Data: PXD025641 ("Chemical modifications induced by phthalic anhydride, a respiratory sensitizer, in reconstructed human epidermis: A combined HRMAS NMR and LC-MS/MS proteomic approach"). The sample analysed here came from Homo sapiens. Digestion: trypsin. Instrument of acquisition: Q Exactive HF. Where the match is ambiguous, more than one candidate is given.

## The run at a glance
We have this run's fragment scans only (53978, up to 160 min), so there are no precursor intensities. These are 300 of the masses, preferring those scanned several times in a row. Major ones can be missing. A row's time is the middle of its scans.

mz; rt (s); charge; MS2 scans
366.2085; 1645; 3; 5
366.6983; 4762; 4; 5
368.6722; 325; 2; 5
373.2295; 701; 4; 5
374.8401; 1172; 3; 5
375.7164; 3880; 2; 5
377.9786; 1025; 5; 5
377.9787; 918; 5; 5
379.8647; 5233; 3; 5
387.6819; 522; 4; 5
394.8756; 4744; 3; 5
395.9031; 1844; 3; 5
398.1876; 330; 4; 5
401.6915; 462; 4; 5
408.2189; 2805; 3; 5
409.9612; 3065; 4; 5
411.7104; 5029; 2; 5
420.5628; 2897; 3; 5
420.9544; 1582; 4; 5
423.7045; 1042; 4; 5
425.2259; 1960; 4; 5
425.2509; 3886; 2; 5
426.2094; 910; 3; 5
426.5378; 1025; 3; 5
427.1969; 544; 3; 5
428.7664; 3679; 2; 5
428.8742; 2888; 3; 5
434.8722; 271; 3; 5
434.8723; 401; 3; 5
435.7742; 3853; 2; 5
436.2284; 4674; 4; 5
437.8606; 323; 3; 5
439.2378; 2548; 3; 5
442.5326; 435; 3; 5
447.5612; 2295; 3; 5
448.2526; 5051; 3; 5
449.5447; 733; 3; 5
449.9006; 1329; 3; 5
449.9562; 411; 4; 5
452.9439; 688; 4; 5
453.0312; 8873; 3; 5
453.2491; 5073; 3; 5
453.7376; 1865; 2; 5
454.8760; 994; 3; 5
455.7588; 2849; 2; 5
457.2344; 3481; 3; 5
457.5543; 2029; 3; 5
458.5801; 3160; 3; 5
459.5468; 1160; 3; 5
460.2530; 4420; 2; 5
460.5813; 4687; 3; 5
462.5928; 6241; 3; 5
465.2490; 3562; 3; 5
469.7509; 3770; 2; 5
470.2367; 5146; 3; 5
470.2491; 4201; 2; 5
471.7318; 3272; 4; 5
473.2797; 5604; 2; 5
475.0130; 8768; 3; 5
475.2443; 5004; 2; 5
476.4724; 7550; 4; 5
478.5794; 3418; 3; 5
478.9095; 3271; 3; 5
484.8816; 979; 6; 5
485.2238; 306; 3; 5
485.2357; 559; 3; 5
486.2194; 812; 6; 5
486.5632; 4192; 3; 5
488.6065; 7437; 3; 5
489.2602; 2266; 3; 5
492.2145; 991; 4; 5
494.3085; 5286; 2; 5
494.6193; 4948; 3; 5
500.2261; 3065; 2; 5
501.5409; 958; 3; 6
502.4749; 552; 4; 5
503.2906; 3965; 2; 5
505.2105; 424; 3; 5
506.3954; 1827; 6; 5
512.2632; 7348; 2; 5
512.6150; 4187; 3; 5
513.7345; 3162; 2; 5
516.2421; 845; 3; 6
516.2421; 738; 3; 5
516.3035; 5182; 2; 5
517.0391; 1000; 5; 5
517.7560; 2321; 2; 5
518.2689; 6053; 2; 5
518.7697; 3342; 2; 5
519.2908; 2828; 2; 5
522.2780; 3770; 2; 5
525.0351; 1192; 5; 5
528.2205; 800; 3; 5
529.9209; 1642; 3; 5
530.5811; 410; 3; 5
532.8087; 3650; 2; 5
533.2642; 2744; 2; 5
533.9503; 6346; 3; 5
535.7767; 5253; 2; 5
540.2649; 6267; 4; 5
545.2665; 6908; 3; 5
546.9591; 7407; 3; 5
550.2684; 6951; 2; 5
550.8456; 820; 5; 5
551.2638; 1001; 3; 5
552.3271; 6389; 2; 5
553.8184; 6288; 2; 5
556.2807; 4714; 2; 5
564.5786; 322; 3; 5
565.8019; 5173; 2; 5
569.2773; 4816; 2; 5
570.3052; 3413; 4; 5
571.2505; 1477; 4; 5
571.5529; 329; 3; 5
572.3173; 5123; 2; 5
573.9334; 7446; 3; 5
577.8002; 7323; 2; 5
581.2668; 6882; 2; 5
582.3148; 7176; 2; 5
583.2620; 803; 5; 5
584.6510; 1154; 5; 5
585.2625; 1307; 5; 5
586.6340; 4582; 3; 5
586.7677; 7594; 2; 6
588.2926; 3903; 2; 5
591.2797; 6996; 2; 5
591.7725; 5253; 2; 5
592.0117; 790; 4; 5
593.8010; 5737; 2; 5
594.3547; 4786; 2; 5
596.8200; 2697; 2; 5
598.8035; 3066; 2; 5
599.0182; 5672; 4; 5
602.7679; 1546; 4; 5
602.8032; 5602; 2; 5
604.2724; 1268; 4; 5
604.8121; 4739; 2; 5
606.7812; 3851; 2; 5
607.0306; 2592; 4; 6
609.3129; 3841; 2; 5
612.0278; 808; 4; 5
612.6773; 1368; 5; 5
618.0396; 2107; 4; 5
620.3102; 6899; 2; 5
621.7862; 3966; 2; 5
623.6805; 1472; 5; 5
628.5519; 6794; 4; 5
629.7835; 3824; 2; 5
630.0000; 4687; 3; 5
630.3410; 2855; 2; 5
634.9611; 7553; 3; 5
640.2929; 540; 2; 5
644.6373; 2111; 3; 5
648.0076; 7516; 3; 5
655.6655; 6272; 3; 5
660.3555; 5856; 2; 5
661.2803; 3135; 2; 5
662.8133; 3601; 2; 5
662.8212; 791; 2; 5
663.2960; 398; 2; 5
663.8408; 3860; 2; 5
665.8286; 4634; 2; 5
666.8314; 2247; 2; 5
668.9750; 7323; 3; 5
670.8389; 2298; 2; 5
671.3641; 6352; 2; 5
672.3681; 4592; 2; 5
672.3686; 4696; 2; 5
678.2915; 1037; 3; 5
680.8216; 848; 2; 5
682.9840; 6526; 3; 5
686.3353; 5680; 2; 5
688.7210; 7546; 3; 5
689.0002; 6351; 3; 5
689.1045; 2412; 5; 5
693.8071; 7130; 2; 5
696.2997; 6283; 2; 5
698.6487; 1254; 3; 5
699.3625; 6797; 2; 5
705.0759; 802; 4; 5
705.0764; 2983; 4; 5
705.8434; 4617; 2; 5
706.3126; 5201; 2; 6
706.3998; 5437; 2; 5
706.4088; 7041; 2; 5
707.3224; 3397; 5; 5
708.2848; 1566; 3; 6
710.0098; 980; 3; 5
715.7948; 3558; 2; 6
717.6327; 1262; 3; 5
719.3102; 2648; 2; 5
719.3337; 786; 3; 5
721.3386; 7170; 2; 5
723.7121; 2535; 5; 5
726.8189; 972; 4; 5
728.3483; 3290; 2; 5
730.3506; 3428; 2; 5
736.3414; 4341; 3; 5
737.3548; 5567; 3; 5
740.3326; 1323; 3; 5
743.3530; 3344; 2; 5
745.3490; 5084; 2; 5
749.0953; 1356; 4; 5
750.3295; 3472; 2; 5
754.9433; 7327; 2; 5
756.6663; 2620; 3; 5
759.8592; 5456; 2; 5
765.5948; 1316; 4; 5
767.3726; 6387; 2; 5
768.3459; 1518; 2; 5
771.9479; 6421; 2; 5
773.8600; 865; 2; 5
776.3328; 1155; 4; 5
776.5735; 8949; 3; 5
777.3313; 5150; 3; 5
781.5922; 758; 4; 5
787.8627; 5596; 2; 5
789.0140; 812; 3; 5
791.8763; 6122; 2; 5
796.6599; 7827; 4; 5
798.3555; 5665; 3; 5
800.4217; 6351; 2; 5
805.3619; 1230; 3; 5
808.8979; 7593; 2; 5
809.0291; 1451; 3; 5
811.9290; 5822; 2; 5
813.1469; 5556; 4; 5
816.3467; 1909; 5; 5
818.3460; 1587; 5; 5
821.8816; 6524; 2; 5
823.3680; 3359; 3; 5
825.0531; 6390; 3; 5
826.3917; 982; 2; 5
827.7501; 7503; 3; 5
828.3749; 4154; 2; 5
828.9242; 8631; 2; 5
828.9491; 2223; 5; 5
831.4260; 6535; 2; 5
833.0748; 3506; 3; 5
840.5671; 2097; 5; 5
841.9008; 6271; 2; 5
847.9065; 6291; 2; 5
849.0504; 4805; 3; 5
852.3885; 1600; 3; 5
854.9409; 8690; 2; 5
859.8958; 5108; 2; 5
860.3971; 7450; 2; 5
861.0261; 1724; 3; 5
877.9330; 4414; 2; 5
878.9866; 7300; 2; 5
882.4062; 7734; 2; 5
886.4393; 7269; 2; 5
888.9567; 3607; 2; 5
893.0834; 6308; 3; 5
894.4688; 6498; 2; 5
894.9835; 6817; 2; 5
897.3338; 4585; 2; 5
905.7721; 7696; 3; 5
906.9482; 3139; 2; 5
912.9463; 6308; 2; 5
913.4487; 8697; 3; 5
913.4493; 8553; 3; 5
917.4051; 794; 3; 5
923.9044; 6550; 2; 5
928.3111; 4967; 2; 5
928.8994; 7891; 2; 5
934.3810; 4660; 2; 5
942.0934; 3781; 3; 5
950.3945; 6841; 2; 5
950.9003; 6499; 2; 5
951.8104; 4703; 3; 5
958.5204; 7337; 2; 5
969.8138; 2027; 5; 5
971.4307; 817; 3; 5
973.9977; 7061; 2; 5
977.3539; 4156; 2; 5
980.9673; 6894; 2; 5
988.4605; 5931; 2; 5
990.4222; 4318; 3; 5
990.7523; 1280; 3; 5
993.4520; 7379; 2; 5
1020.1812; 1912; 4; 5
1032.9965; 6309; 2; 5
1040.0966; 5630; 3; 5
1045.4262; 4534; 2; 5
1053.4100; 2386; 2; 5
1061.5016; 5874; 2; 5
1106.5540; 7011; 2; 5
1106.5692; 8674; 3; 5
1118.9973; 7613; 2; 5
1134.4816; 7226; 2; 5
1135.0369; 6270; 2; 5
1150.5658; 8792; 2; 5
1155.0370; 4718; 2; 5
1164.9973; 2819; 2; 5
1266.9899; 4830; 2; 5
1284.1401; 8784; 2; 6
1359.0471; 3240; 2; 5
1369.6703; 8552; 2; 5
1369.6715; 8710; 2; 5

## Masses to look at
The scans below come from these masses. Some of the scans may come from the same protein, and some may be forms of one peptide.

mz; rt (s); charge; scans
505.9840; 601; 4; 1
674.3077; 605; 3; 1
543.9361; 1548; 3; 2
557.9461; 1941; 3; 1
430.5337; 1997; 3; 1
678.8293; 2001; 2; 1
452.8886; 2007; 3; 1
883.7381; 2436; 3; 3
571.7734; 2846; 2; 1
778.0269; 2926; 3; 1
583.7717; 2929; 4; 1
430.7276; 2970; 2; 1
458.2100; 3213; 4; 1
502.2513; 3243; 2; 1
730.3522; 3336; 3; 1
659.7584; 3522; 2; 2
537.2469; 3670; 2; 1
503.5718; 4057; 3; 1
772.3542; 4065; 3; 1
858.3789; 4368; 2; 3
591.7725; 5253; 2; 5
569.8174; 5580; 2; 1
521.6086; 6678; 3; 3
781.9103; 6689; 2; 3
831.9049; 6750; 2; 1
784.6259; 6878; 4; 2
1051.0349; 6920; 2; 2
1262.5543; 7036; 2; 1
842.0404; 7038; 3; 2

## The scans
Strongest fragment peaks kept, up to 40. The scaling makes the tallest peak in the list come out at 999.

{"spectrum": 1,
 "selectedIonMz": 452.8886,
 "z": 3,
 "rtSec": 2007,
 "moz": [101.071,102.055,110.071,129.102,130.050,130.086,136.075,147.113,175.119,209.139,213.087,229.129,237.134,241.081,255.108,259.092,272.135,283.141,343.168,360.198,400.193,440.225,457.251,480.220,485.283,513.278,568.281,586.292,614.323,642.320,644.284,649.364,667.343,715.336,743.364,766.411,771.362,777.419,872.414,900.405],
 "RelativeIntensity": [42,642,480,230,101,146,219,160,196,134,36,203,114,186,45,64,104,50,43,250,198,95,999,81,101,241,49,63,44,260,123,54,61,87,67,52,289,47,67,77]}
Peak labels: y1 175.119, y3 360.198, y4 457.251, y4 2+ 229.129, y5 586.292, y6 715.336, b2 272.135, b3 400.193, b4 513.278, b5 642.320, b6 771.362, b7 900.405, y3-NH3 343.168, y4-NH3 440.225, y5-H2O 568.281, b2-NH3 255.108, a4 485.283, a5 614.323, a6 743.364, a7 872.414, int EE-H2O 241.081, int EE 259.092, int PGQ 283.141, Imm-Q 101.071, Imm-E 102.055
Call: DRQLEEEPGQR, 99%
Source protein: Trichohyalin (TCHH, Q07283)

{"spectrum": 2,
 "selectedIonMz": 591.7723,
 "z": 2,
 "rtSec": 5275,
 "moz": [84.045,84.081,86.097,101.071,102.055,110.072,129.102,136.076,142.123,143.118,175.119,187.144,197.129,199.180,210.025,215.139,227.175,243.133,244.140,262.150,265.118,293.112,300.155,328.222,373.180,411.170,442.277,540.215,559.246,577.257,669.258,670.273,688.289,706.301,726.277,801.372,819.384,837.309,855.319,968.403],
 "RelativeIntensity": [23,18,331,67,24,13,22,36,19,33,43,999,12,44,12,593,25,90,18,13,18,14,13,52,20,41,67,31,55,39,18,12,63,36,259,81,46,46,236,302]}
Peak labels: y8 968.403, b2 215.139, b6 706.301, y1-H2O 129.102, b2-H2O 197.129, b6-H2O 688.289, a2 187.144, Imm-Q-NH3 84.045, Imm-K-NH3 84.081, Imm-L/I 86.097, Imm-Q 101.071
Call: TIQTM(ox)DQSDK, 60%; else other, 40%
Source protein: Signal transducer and activator of transcription 4 (STAT4, Q14765), if the peptide is right

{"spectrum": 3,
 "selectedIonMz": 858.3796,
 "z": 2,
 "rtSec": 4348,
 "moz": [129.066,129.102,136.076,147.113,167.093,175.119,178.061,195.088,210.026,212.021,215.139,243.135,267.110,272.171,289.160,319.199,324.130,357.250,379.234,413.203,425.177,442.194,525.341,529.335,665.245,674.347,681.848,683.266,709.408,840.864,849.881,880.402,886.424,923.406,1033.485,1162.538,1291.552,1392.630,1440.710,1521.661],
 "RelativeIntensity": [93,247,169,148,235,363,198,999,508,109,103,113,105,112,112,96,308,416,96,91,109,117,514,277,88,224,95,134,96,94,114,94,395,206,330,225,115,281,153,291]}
Peak labels: y1 175.119, y5 674.347, y7 886.424, y8 1033.485, y9 1162.538, y11 1392.630, y12 1521.661, b2 195.088, b3 324.130, b4 425.177, b6 683.266, b6-H2O 665.245, a2 167.093, int HE 267.110
Call: GHETEEFPDEEQLR, 99%
Source protein: Trichohyalin (TCHH, Q07283)

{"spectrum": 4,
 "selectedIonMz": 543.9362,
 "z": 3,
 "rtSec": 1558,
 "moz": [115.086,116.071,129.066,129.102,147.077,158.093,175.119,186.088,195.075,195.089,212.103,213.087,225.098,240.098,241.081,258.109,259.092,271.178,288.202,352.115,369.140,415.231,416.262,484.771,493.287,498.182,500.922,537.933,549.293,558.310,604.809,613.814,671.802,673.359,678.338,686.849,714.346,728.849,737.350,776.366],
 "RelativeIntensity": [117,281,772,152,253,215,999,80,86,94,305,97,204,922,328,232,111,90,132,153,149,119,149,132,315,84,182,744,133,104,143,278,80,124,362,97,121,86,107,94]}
Peak labels: y1 175.119, y2 288.202, y3 416.262, y5 673.359, y6 2+ 415.231, y7 2+ 493.287, y10 2+ 686.849, y11 3+ 500.922, b2 258.109, b10 2+ 671.802, y1-NH3 158.093, y2-NH3 271.178, y7-NH3 2+ 484.771, y8-NH3 2+ 549.293, y9-NH3 2+ 613.814, y10-NH3 2+ 678.338, b2-H2O 240.098, b2-NH3 241.081, b3-H2O 369.140, b4-H2O 498.182, prec-H2O 3+ 537.933, int EE 259.092
Call: EQEEERREQQLR, 99%
Source protein: Trichohyalin (TCHH, Q07283)

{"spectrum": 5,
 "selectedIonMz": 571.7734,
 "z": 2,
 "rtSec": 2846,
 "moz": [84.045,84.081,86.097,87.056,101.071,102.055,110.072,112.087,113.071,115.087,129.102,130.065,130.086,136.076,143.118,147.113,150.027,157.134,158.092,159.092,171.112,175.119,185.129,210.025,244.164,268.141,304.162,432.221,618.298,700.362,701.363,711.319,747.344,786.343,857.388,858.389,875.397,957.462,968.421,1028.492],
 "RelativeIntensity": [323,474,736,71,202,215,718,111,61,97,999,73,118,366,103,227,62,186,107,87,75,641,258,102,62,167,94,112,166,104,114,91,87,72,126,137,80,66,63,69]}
Peak labels: y1 175.119, y2 304.162, y3 432.221, y4 618.298, y5 747.344, y6 875.397, b2 268.141, b5 711.319, b7 968.421, y1-NH3 158.092, y6-H2O 857.388, a1 84.045, Imm-Q 101.071, Imm-E 102.055, Imm-R-NH3 112.087, Imm-W 159.092, y6-H2O M+1 858.389
Call: (pyro)-QRQEWQER, 99%
Source protein: Trichohyalin (TCHH, Q07283)

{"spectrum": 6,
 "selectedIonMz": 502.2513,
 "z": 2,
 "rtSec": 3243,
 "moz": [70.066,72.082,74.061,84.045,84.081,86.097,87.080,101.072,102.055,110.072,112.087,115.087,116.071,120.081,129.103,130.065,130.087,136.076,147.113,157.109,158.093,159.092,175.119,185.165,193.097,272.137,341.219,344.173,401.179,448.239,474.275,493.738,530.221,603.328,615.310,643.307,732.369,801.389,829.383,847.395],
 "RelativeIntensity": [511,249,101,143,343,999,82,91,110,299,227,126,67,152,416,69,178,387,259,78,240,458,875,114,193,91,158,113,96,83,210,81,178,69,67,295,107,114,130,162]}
Peak labels: y1 175.119, y4 603.328, y5 732.369, y6 847.395, b2 272.137, b3 401.179, b4 530.221, b5 643.307, b6 829.383, y1-H2O 157.109, y1-NH3 158.093, y2-NH3 344.173, a5 615.310, a6 801.389, prec-NH3 2+ 493.738, Imm-E-H2O 84.045, Imm-L/I 86.097, Imm-E 102.055, Imm-R-NH3 112.087, Imm-W 159.092
Call: RDEELWR, 99%
Source protein: Trichohyalin (TCHH, Q07283)

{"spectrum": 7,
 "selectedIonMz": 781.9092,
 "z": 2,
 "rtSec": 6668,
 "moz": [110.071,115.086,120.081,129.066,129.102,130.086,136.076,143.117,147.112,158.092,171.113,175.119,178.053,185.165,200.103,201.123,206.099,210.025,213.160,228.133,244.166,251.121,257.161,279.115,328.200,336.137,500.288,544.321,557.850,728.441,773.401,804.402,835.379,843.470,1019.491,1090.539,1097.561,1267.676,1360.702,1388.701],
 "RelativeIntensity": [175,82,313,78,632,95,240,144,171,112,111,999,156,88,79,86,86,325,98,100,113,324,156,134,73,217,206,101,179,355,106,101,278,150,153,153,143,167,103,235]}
Peak labels: y1 175.119, y5 544.321, y7 728.441, y8 843.470, y9 2+ 500.288, b2 279.115, b3 336.137, b7 835.379, b9 1019.491, b10 1090.539, b13 1388.701, y1-NH3 158.092, y2-NH3 257.161, y3-NH3 328.200, y10-NH3 1097.561, y12-NH3 1267.676, a2 251.121, a13 1360.702, prec-NH3 2+ 773.401, int GI-CO 143.117, int GI 171.113, int AQ 200.103, Imm-F 120.081
Call: MFGIDRDAIAQAVR, 99%
Source protein: Transketolase (TKT, P29401)

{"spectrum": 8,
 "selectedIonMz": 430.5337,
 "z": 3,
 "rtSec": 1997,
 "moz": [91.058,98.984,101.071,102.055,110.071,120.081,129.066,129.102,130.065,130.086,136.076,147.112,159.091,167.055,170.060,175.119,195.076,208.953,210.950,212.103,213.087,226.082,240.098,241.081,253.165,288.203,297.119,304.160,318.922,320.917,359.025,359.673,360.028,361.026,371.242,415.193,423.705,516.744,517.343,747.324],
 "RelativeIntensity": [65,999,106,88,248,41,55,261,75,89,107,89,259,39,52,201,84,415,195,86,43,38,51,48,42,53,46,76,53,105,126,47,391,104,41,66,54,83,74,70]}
Peak labels: y1 175.119, y2 304.160, y5 2+ 359.673, y6 2+ 423.705, y7 2+ 516.744, y3-H2O 415.193, b2-H2O 240.098, b2-NH3 241.081, a1 101.071, Imm-E 102.055, Imm-W 159.091
Call: QEWQEREER, 99%
Source protein: Trichohyalin (TCHH, Q07283)

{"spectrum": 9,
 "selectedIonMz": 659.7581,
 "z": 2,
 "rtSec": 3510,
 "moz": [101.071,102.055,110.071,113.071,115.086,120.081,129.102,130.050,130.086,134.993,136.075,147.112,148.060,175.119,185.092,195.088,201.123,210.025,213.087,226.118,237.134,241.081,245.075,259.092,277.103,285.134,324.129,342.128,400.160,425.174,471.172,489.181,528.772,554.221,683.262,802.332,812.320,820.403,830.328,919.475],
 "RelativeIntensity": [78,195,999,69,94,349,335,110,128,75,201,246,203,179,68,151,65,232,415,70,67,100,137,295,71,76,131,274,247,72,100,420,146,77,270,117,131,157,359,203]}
Relative to scan 3, this peptide measures about 397.24 Da lighter. The peaks in common include scan 3's b2, b3, b4 and b6. Moved by the same mass: scan 3's y5 to 277.103 (y2 here), y7 to 489.181 (y4 here).
Peak labels: y1 148.060, y2 277.103, y4 489.181, b2 195.088, b3 324.129, b4 425.174, b5 554.221, b6 683.262, b7 830.328, y1-H2O 130.050, y2-H2O 259.092, y4-H2O 471.172, b7-H2O 812.320, a7 802.332, int PD-CO 185.092, int PD 213.087, int DE 245.075, int PDE 342.128, Imm-E 102.055, Imm-H 110.071, Imm-F 120.081
Call: GHETEEFPDEE, 99%
Source protein: Trichohyalin (TCHH, Q07283)

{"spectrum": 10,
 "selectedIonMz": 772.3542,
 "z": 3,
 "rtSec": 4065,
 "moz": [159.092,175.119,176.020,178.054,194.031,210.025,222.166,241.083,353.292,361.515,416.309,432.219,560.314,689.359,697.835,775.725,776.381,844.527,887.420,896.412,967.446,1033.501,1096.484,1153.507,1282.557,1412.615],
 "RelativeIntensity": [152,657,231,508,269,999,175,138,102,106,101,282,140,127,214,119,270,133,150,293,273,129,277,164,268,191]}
Peak labels: y1 175.119, y3 432.219, y4 560.314, y5 689.359, y6 776.381, y8 1033.501, b2 241.083, b7 896.412, b8 967.446, b9 1096.484, b10 1153.507, b11 1282.557, y7-NH3 887.420
Call: (pyro)-QEQERELAEGEEQSEKQER, 99%
Source protein: Trichohyalin (TCHH, Q07283)

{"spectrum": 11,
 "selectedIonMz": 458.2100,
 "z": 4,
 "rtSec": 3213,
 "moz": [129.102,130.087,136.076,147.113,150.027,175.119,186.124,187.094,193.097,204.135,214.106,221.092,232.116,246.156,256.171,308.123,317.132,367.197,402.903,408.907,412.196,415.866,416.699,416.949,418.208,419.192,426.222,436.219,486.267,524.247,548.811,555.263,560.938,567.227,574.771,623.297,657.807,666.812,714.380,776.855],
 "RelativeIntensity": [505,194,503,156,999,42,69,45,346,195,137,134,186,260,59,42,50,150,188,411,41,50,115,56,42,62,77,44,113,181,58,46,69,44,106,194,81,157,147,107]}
Peak labels: y1 147.113, y11 2+ 666.812, y13 2+ 776.855, y1-H2O 129.102, y1-NH3 130.087, y11-H2O 2+ 657.807, Imm-Y 136.076
Call: NYYGC(cam)GQMPRHFATK, 20%; else AVYSTN(deam)C(cam)PVWEEAFR, 10%; else other, 70%

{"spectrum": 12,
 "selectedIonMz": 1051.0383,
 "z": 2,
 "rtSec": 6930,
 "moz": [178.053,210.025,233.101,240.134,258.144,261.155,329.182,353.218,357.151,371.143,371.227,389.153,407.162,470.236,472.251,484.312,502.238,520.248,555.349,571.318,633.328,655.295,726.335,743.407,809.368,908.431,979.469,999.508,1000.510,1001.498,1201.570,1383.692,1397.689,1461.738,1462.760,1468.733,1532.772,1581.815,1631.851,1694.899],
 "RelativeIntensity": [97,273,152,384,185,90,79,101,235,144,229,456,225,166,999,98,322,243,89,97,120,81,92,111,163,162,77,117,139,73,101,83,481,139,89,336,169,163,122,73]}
Peak labels: y9 1000.510, y13 1461.738, y14 1532.772, y15 1631.851, b3 357.151, b4 470.236, y2-H2O 258.144
Call: NNQLVAGYLQGPN(deam)VNLEEK, 35%; else NNQLVAGYLQGPNVN(deam)LEEK, 30%; else other, 35%
Source protein: Interleukin-1 receptor antagonist protein (IL1RN, P18510), if the peptide is right

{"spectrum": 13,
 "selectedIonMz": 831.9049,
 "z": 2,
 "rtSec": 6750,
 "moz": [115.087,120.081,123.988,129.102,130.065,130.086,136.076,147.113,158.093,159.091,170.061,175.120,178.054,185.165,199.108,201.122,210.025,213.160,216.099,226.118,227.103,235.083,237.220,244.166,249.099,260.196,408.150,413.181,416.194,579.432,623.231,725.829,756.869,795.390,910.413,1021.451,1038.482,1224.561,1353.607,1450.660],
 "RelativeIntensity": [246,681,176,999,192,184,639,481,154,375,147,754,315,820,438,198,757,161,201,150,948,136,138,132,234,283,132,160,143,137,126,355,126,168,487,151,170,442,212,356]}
Peak labels: y1 147.113, y2 260.196, y6 795.390, y7 910.413, y8 1038.482, y9 1224.561, y10 1353.607, y11 1450.660, y11 2+ 725.829, b2 213.160, y1-H2O 129.102, y1-NH3 130.086, y8-NH3 1021.451, a2 185.165, int PE-CO 199.108, int PE 227.103, int PEW 413.181, Imm-Y 136.076, Imm-W 159.091
Call: IVPEWQDYDQEIK, 99%
Source protein: UDP-glucose:glycoprotein glucosyltransferase 1 (UGGT1, Q9NYU2)

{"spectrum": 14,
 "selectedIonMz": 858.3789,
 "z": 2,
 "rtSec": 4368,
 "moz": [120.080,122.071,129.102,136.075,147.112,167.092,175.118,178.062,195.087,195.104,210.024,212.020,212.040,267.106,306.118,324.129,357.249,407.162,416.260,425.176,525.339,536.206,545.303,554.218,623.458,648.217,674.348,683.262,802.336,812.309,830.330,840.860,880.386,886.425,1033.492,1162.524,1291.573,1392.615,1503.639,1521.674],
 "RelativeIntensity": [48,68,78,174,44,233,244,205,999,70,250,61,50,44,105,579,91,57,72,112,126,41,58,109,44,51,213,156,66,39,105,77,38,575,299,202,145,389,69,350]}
Same precursor as scan 3 and at about the same time. Shared peaks include scan 3's b6, y1, y5, y7, y8, y9, y11 and y12.
Peak labels: y1 175.118, y3 416.260, y4 545.303, y5 674.348, y7 886.425, y8 1033.492, y9 1162.524, y10 1291.573, y11 1392.615, y12 1521.674, b2 195.087, b3 324.129, b4 425.176, b5 554.218, b6 683.262, b7 830.330, y12-H2O 1503.639, b3-H2O 306.118, b4-H2O 407.162, b5-H2O 536.206, b7-H2O 812.309, a2 167.092, a7 802.336, int HE 267.106, Imm-F 120.080
Call: GHETEEFPDEEQLR, 99%
Source protein: Trichohyalin (TCHH, Q07283)

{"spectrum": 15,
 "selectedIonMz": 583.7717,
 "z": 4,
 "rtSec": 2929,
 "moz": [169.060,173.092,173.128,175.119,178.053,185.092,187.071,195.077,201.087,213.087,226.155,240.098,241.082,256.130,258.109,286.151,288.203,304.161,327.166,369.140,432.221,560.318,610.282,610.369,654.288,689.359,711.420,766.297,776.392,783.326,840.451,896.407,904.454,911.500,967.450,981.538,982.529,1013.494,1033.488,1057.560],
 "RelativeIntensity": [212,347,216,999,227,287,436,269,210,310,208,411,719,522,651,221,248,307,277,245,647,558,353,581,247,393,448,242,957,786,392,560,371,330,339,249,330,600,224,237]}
Relative to scan 10, this peptide measures about 17.02 Da heavier. The peaks in common include scan 10's y1, y3, y4, y5, y6 and y8.
Peak labels: y1 175.119, y2 304.161, y3 432.221, y4 560.318, y5 689.359, y6 776.392, y7 904.454, y8 1033.488, y10 2+ 610.282, b2 258.109, y2-H2O 286.151, b2-H2O 240.098, b2-NH3 241.082, b3-NH3 369.140, b5-NH3 654.288, b6-NH3 783.326, b7-NH3 896.407, b8-NH3 967.450, int EG-H2O 169.060, int AE-CO 173.092, int EG 187.071, int AE 201.087
Call: QEQERELAEGEEQSEKQER, 99%
Source protein: Trichohyalin (TCHH, Q07283)

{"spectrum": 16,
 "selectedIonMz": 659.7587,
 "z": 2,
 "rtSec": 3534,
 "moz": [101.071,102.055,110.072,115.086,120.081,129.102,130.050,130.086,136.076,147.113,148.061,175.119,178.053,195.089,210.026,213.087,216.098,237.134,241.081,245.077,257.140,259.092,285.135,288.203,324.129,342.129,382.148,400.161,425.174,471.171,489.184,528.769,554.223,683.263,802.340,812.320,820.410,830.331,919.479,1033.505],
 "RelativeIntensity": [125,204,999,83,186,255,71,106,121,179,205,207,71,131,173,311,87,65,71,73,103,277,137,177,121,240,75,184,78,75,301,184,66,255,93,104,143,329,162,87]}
Same precursor as scan 9 and at about the same time. Shared peaks include scan 9's b2, b3, b4, b5, b6, b7, y1 and y4.
Peak labels: y1 148.061, y4 489.184, b2 195.089, b3 324.129, b4 425.174, b5 554.223, b6 683.263, b6 2+ 342.129, b7 830.331, y1-H2O 130.050, y2-H2O 259.092, y4-H2O 471.171, b7-H2O 812.320, a7 802.340, int PD 213.087, int DE 245.077, Imm-E 102.055, Imm-H 110.072, Imm-F 120.081
Call: GHETEEFPDEE, 99%
Source protein: Trichohyalin (TCHH, Q07283)

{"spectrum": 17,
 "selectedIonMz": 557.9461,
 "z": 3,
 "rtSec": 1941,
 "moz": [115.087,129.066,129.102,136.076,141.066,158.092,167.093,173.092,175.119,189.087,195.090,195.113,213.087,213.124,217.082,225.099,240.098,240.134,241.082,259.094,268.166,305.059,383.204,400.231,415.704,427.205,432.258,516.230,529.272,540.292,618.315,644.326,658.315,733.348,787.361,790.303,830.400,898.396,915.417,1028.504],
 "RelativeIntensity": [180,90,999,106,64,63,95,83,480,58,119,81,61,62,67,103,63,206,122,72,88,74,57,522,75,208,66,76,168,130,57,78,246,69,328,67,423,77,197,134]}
Peak labels: y1 175.119, y3 400.231, y4 529.272, y5 658.315, y6 787.361, y7 915.417, y8 1028.504, b4 516.230, b5 644.326, y1-NH3 158.092, y3-NH3 383.204, y7-NH3 898.396, b2-H2O 240.134, int EE-H2O 241.082, int EE 259.094
Call: KEEEKLQEEEPQR, 99%
Source protein: Trichohyalin (TCHH, Q07283)

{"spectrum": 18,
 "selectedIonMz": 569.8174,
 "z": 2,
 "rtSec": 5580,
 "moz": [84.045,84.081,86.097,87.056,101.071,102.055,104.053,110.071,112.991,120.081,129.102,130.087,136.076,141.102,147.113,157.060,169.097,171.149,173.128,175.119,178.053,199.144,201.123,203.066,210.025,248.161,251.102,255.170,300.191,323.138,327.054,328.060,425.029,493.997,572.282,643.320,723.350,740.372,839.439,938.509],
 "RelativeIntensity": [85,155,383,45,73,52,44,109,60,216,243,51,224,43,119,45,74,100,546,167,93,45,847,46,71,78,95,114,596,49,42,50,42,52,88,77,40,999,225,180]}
Peak labels: y1 175.119, y4 572.282, y5 643.320, y6 740.372, y7 839.439, y8 938.509, b2 201.123, b3 300.191, y6-NH3 723.350, a2 173.128, int PA-CO 141.102, int PA 169.097, int VV-CO 171.149, int VV 199.144, Imm-L/I 86.097, Imm-Y 136.076
Call: SLVVPAYAYR, 99%
Source protein: Sialidase-2 (NEU2, Q9Y3R4)

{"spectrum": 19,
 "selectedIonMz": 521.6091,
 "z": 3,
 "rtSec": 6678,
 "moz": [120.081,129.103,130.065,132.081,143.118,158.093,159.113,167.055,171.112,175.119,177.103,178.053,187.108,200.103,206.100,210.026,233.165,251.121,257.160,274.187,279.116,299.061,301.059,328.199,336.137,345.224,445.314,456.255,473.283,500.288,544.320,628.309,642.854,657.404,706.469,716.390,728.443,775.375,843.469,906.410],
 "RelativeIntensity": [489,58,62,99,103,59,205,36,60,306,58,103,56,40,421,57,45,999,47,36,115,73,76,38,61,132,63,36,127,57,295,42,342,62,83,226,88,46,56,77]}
Same neutral mass as scan 7, in a different charge state and at about the same time. Shared peaks include that scan's b2, b3, y1, y5, y7, y8 and y9 2+.
Peak labels: y1 175.119, y2 274.187, y3 345.224, y4 473.283, y5 544.320, y6 657.404, y7 728.443, y8 843.469, y9 2+ 500.288, y12 2+ 642.854, y13 2+ 716.390, b2 279.116, b3 336.137, b8 906.410, y1-NH3 158.093, y2-NH3 257.160, y3-NH3 328.199, y4-NH3 456.255, a2 251.121, int GI-CO 143.118, int GI 171.112, int AQ 200.103, Imm-F 120.081
Call: MFGIDRDAIAQAVR, 99%
Source protein: Transketolase (TKT, P29401)

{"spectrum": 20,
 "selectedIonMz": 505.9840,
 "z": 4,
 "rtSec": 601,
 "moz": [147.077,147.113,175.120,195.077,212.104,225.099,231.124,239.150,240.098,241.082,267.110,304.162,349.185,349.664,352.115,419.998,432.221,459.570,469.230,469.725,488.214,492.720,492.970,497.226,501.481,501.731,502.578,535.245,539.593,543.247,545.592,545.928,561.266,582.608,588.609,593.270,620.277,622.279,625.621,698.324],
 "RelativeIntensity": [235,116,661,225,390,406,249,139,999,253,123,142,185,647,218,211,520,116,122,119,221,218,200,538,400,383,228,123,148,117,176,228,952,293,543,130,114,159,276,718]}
Peak labels: y1 175.120, y2 304.162, y3 432.221, y4 561.266, y5 698.324, y5 2+ 349.664, y10 3+ 459.570, y11 3+ 502.578, y12 3+ 545.592, y13 3+ 588.609, y4-H2O 543.247, y7-NH3 2+ 469.230, b2-H2O 240.098, b2-NH3 241.082, prec-H2O 4+ 501.481, prec-NH3 4+ 501.731, int HE 267.110, y12 3+ M+1 545.928
Call: EQEEERHEQKHEQER, 99%
Source protein: Trichohyalin (TCHH, Q07283)

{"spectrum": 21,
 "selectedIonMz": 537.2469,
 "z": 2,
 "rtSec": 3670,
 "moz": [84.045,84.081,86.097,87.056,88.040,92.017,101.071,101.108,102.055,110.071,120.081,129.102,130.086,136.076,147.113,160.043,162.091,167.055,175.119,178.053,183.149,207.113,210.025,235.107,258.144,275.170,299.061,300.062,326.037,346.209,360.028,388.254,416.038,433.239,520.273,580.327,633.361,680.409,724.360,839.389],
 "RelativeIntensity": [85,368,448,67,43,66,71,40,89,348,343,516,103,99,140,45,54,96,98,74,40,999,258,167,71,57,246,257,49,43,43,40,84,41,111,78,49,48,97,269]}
Peak labels: y1 147.113, y2 275.170, y3 346.209, y4 433.239, y5 520.273, y7 724.360, y8 839.389, b2 235.107, y1-H2O 129.102, y1-NH3 130.086, y2-NH3 258.144, a2 207.113, Imm-Q-NH3 84.045, Imm-K-NH3 84.081, Imm-D 88.040, Imm-Q 101.071, Imm-K 101.108, Imm-F 120.081
Call: SFDGFSSAQK, 99%
Source protein: Heme-binding protein 2 (HEBP2, Q9Y5Z4)

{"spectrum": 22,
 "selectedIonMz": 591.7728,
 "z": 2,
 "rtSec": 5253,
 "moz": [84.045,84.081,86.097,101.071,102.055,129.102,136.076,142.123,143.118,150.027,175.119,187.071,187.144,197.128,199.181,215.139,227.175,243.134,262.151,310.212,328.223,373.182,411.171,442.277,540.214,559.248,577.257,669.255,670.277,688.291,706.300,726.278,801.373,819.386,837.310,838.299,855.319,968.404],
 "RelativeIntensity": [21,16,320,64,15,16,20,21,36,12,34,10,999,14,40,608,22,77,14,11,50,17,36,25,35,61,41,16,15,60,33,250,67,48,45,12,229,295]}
Peak labels: y8 968.404, b2 215.139, b6 706.300, y1-H2O 129.102, b2-H2O 197.128, b6-H2O 688.291, a2 187.144, Imm-Q-NH3 84.045, Imm-K-NH3 84.081, Imm-L/I 86.097, Imm-Q 101.071
Call: TIQTM(ox)DQSDK, 60%; else other, 40%
Source protein: Signal transducer and activator of transcription 4 (STAT4, Q14765), if the peptide is right

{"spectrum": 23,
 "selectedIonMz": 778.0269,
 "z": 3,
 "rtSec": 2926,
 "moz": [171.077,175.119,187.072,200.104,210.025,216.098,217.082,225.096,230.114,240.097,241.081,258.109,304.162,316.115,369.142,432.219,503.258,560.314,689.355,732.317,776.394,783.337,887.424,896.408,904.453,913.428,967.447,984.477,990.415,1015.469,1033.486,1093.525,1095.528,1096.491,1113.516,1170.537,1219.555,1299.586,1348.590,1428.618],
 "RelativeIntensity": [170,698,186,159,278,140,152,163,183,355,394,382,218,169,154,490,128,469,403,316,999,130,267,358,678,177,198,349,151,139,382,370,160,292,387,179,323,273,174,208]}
The same neutral mass as scan 15, in a different charge state and at about the same time. Shared peaks include that scan's y1, y2, y3, y4, y5, y6, y7 and y8.
Peak labels: y1 175.119, y2 304.162, y3 432.219, y4 560.314, y5 689.355, y6 776.394, y7 904.453, y8 1033.486, y10 1219.555, y11 1348.590, b2 258.109, b7 913.428, b8 984.477, b9 1113.516, b10 1170.537, b11 1299.586, b12 1428.618, y7-NH3 887.424, y8-H2O 1015.469, b2-H2O 240.097, b2-NH3 241.081, b3-NH3 369.142, b6-NH3 783.337, b7-NH3 896.408, b8-NH3 967.447, b9-NH3 1096.491, a2 230.114, int EG 187.072, int QS 216.098, int SE 217.082, int EGE 316.115
Call: QEQERELAEGEEQSEKQER, 99%
Source protein: Trichohyalin (TCHH, Q07283)

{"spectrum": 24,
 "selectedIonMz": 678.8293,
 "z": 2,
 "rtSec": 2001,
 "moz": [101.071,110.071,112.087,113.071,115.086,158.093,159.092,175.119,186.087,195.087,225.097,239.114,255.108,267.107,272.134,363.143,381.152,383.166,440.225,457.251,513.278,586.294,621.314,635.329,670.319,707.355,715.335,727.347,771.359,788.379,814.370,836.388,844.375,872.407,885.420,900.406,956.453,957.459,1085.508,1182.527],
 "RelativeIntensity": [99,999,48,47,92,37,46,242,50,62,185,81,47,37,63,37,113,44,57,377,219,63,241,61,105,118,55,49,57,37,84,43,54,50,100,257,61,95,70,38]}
Same neutral mass as scan 1, at another charge and at about the same time. Recurring here: scan 1's b2, b4, b6, b7, y1, y4, y5 and y6.
Peak labels: y1 175.119, y4 457.251, y5 586.294, y6 715.335, y7 844.375, y8 957.459, y9 1085.508, y10 2+ 621.314, b2 272.134, b4 513.278, b6 771.359, b7 900.406, b10 1182.527, y1-NH3 158.093, y4-NH3 440.225, b2-NH3 255.108, b3-NH3 383.166, a7 872.407, prec-NH3 2+ 670.319, int GQ 186.087, Imm-Q 101.071, Imm-R-NH3 112.087
Call: DRQLEEEPGQR, 99%
Source protein: Trichohyalin (TCHH, Q07283)

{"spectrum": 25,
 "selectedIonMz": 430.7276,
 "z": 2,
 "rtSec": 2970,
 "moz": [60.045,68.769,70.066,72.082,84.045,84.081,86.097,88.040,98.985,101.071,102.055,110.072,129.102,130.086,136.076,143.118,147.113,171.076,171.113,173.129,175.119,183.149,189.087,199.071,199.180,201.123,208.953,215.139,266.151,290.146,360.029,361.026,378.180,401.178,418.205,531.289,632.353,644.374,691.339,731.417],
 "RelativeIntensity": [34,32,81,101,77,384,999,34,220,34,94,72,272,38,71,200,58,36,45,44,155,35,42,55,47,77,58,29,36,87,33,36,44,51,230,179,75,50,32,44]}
Peak labels: y1 175.119, y2 290.146, y3 418.205, y4 531.289, y4 2+ 266.151, y5 644.374, y3-NH3 401.178, b2-H2O 199.071, a1 102.055, a2 189.087, int SL-CO 173.129, int SL 201.123, Imm-S 60.045, Imm-E-H2O 84.045, Imm-L/I 86.097, Imm-D 88.040, Imm-Q 101.071
Call: ESLLQDR, 99%
Source protein: Trichohyalin (TCHH, Q07283)

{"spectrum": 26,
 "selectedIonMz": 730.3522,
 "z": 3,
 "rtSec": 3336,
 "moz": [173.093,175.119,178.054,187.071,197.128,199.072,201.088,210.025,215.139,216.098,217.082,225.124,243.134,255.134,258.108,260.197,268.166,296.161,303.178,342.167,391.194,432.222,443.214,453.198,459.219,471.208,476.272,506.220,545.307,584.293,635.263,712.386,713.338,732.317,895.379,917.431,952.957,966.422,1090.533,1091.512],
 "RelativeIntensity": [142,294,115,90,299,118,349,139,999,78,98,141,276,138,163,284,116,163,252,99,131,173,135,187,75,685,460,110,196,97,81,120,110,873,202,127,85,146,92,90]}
Peak labels: y1 175.119, y2 303.178, y3 432.222, y4 545.307, b2 243.134, b4 443.214, b2-H2O 225.124, b3-H2O 296.161, a2 215.139, int AEG 258.108
Call: ELAEGEEQSEKQER(cit)LEQR, 30%; else ELAEGEEQSEKQERLEQR isolated at M+1, 10%; else other, 60%
Source protein: Trichohyalin (TCHH, Q07283), if the peptide is right

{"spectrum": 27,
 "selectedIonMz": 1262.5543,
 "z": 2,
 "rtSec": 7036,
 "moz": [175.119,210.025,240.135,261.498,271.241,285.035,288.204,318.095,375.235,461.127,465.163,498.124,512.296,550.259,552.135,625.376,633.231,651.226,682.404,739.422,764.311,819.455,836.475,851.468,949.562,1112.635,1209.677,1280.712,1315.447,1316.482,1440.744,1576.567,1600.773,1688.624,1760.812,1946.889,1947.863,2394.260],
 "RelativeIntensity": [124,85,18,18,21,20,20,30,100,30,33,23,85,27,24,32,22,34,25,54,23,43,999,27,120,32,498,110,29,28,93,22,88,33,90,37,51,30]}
Peak labels: y1 175.119, y2 288.204, y3 375.235, y4 512.296, y5 625.376, y6 682.404, y7 739.422, y8 836.475, y9 949.562, y11 1209.677, y12 1280.712, y13 1440.744, y14 1600.773, y15 1760.812, b7 764.311, b11 1315.447, y8-NH3 819.455, int SDD 318.095, int SDDF 465.163, int C(cam)C(cam)C(cam)A 552.135
Call: ISDDFGEC(cam)C(cam)C(cam)APYLPGGLHSIR, 99%
Source protein: Cornifelin (CNFN, Q9BYD5)

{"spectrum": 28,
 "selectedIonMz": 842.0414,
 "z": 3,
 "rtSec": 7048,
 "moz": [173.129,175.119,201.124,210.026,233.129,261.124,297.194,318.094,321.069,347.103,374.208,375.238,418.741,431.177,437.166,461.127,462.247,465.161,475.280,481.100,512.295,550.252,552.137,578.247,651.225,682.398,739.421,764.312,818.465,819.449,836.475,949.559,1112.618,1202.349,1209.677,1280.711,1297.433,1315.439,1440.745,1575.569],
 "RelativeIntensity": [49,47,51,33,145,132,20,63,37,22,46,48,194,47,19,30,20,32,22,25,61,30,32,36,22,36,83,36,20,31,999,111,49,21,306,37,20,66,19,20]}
Same neutral mass as scan 27, in a different charge state and at about the same time. Recurring here: that scan's y4, y6, y7, y8, y9, y11, y12 and y13.
Peak labels: y1 175.119, y3 375.238, y4 512.295, y6 682.398, y7 739.421, y8 836.475, y8 2+ 418.741, y9 949.559, y9 2+ 475.280, y10 1112.618, y11 1209.677, y12 1280.711, y13 1440.745, b2 201.124, b4 431.177, b5 578.247, b7 764.312, b11 1315.439, b13 1575.569, y8-H2O 818.465, y8-NH3 819.449, b11-H2O 1297.433, a2 173.129, a5 550.252, int PY-CO 233.129, int PY 261.124, int SDD 318.094, int C(cam)C(cam) 321.069, int GEC(cam) 347.103, int PYL 374.208, int PGGLH 462.247, int SDDF 465.161, int C(cam)C(cam)C(cam) 481.100, int C(cam)C(cam)C(cam)A 552.137
Call: ISDDFGEC(cam)C(cam)C(cam)APYLPGGLHSIR, 99%
Source protein: Cornifelin (CNFN, Q9BYD5)

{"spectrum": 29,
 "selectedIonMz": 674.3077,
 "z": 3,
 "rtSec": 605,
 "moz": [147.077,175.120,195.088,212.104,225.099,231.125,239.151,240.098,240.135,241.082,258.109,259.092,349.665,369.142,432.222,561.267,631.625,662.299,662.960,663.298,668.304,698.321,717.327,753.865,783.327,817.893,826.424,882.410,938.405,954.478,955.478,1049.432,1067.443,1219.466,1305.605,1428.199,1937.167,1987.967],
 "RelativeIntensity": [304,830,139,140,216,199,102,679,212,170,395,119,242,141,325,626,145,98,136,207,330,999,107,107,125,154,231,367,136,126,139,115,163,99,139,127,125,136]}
Same neutral mass as scan 20, at another charge and at about the same time. Shared peaks include scan 20's y1, y3, y4, y5 and y5 2+.
Peak labels: y1 175.120, y3 432.222, y4 561.267, y5 698.321, y5 2+ 349.665, y6 826.424, y7 954.478, y12 2+ 817.893, y13 2+ 882.410, b2 258.109, b7 938.405, b8 1067.443, b10 2+ 662.299, b2-H2O 240.098, b2-NH3 241.082, b3-H2O 369.142, b6-H2O 783.327, b8-H2O 1049.432, prec-H2O 3+ 668.304, int EE 259.092, y7 M+1 955.478
Call: EQEEERHEQKHEQER, 99%
Source protein: Trichohyalin (TCHH, Q07283)

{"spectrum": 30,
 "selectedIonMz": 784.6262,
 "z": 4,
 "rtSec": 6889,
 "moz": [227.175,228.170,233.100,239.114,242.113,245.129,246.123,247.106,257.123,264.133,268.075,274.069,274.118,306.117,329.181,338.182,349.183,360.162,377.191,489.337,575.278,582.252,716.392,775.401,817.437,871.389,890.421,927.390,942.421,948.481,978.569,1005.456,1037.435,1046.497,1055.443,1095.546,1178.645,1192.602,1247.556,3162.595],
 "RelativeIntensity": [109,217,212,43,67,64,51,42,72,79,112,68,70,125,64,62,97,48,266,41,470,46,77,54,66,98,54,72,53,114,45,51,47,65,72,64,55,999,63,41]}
Peak labels: -
Call: not identified

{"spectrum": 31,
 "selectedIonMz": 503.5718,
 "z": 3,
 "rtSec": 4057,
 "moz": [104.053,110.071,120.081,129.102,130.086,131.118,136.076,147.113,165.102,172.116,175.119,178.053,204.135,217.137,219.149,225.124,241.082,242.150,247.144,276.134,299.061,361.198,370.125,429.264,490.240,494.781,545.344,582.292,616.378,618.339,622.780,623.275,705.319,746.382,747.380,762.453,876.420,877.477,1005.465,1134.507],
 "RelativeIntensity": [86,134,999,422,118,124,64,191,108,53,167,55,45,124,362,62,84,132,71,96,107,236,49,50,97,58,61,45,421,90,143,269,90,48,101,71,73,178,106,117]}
Peak labels: y1 175.119, y2 361.198, y3 490.240, y4 618.339, y5 747.380, y6 876.420, y7 1005.465, y8 1134.507, y10 2+ 705.319, b2 247.144, y9-H2O 2+ 622.780, y9-NH3 2+ 623.275, a2 219.149, int FQ 276.134, Imm-F 120.081
Call: VFQEEEEKEWR, 99%
Source protein: Trichohyalin (TCHH, Q07283)

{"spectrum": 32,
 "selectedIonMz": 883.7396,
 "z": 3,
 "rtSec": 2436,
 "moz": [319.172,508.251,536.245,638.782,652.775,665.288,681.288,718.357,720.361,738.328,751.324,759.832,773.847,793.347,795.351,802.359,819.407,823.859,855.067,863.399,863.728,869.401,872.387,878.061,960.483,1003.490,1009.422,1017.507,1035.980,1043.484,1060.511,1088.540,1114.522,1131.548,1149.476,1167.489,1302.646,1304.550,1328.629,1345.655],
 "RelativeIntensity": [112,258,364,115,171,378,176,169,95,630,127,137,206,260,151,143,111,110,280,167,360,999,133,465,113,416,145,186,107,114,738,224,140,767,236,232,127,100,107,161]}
Peak labels: y12 2+ 759.832, y13 2+ 795.351, y14 2+ 823.859, b8 1003.490, b9 1060.511, b10 1131.548, y12-NH3 2+ 751.324, y15-H2O 2+ 872.387, b9-NH3 1043.484, b10-NH3 1114.522, prec-NH3 3+ 878.061
Call: ELRDFNLDGAPYGYTPFC(cam)DSRR, 60%; else other, 40%
Source protein: UDP-glucose:glycoprotein glucosyltransferase 1 (UGGT1, Q9NYU2), if the peptide is right

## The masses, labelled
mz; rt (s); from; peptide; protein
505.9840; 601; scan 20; EQEEERHEQKHEQER; TCHH
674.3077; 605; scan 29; EQEEERHEQKHEQER; TCHH
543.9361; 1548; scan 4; EQEEERREQQLR; TCHH
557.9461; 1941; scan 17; KEEEKLQEEEPQR; TCHH
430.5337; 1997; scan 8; QEWQEREER; TCHH
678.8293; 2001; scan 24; DRQLEEEPGQR; TCHH
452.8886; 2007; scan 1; DRQLEEEPGQR; TCHH
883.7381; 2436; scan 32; ELRDFNLDGAPYGYTPFC(cam)DSRR (uncertain); UGGT1, if the peptide is right
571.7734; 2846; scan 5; (pyro)-QRQEWQER; TCHH
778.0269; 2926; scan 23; QEQERELAEGEEQSEKQER; TCHH
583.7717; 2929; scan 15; QEQERELAEGEEQSEKQER; TCHH
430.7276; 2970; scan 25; ESLLQDR; TCHH
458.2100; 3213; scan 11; NYYGC(cam)GQMPRHFATK (only a guess); -
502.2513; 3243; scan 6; RDEELWR; TCHH
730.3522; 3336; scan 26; ELAEGEEQSEKQER(cit)LEQR (only a guess); TCHH, if the peptide is right
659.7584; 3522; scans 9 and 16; GHETEEFPDEE; TCHH
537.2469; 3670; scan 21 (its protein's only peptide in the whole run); SFDGFSSAQK; HEBP2 (rests on one peptide)
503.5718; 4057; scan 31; VFQEEEEKEWR; TCHH
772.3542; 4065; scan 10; (pyro)-QEQERELAEGEEQSEKQER; TCHH
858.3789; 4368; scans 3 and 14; GHETEEFPDEEQLR; TCHH
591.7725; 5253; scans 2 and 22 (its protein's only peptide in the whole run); TIQTM(ox)DQSDK (uncertain); STAT4, if the peptide is right (rests on one peptide)
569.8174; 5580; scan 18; SLVVPAYAYR; NEU2
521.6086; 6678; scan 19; MFGIDRDAIAQAVR; TKT
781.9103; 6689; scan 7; MFGIDRDAIAQAVR; TKT
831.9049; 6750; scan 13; IVPEWQDYDQEIK; UGGT1
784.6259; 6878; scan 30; unassigned; -
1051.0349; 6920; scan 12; NNQLVAGYLQGPN(deam)VNLEEK (only a guess); IL1RN, if the peptide is right
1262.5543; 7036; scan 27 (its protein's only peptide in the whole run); ISDDFGEC(cam)C(cam)C(cam)APYLPGGLHSIR; CNFN (rests on one peptide)
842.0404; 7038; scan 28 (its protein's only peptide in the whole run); ISDDFGEC(cam)C(cam)C(cam)APYLPGGLHSIR; CNFN (rests on one peptide)

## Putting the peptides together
- Scans 1, 3, 4, 5, 6, 8, 9, 10, 14, 15, 16, 17, 20, 23, 24, 25, 29 and 31: 12 peptides of Trichohyalin (TCHH, Q07283). These scans cover residues 107-113, 126-136, 142-160, 169-186, 198-211, 237-247, 255-267, 354-365 and 428-442 of its 1943 residues. Scan 26 may belong here too.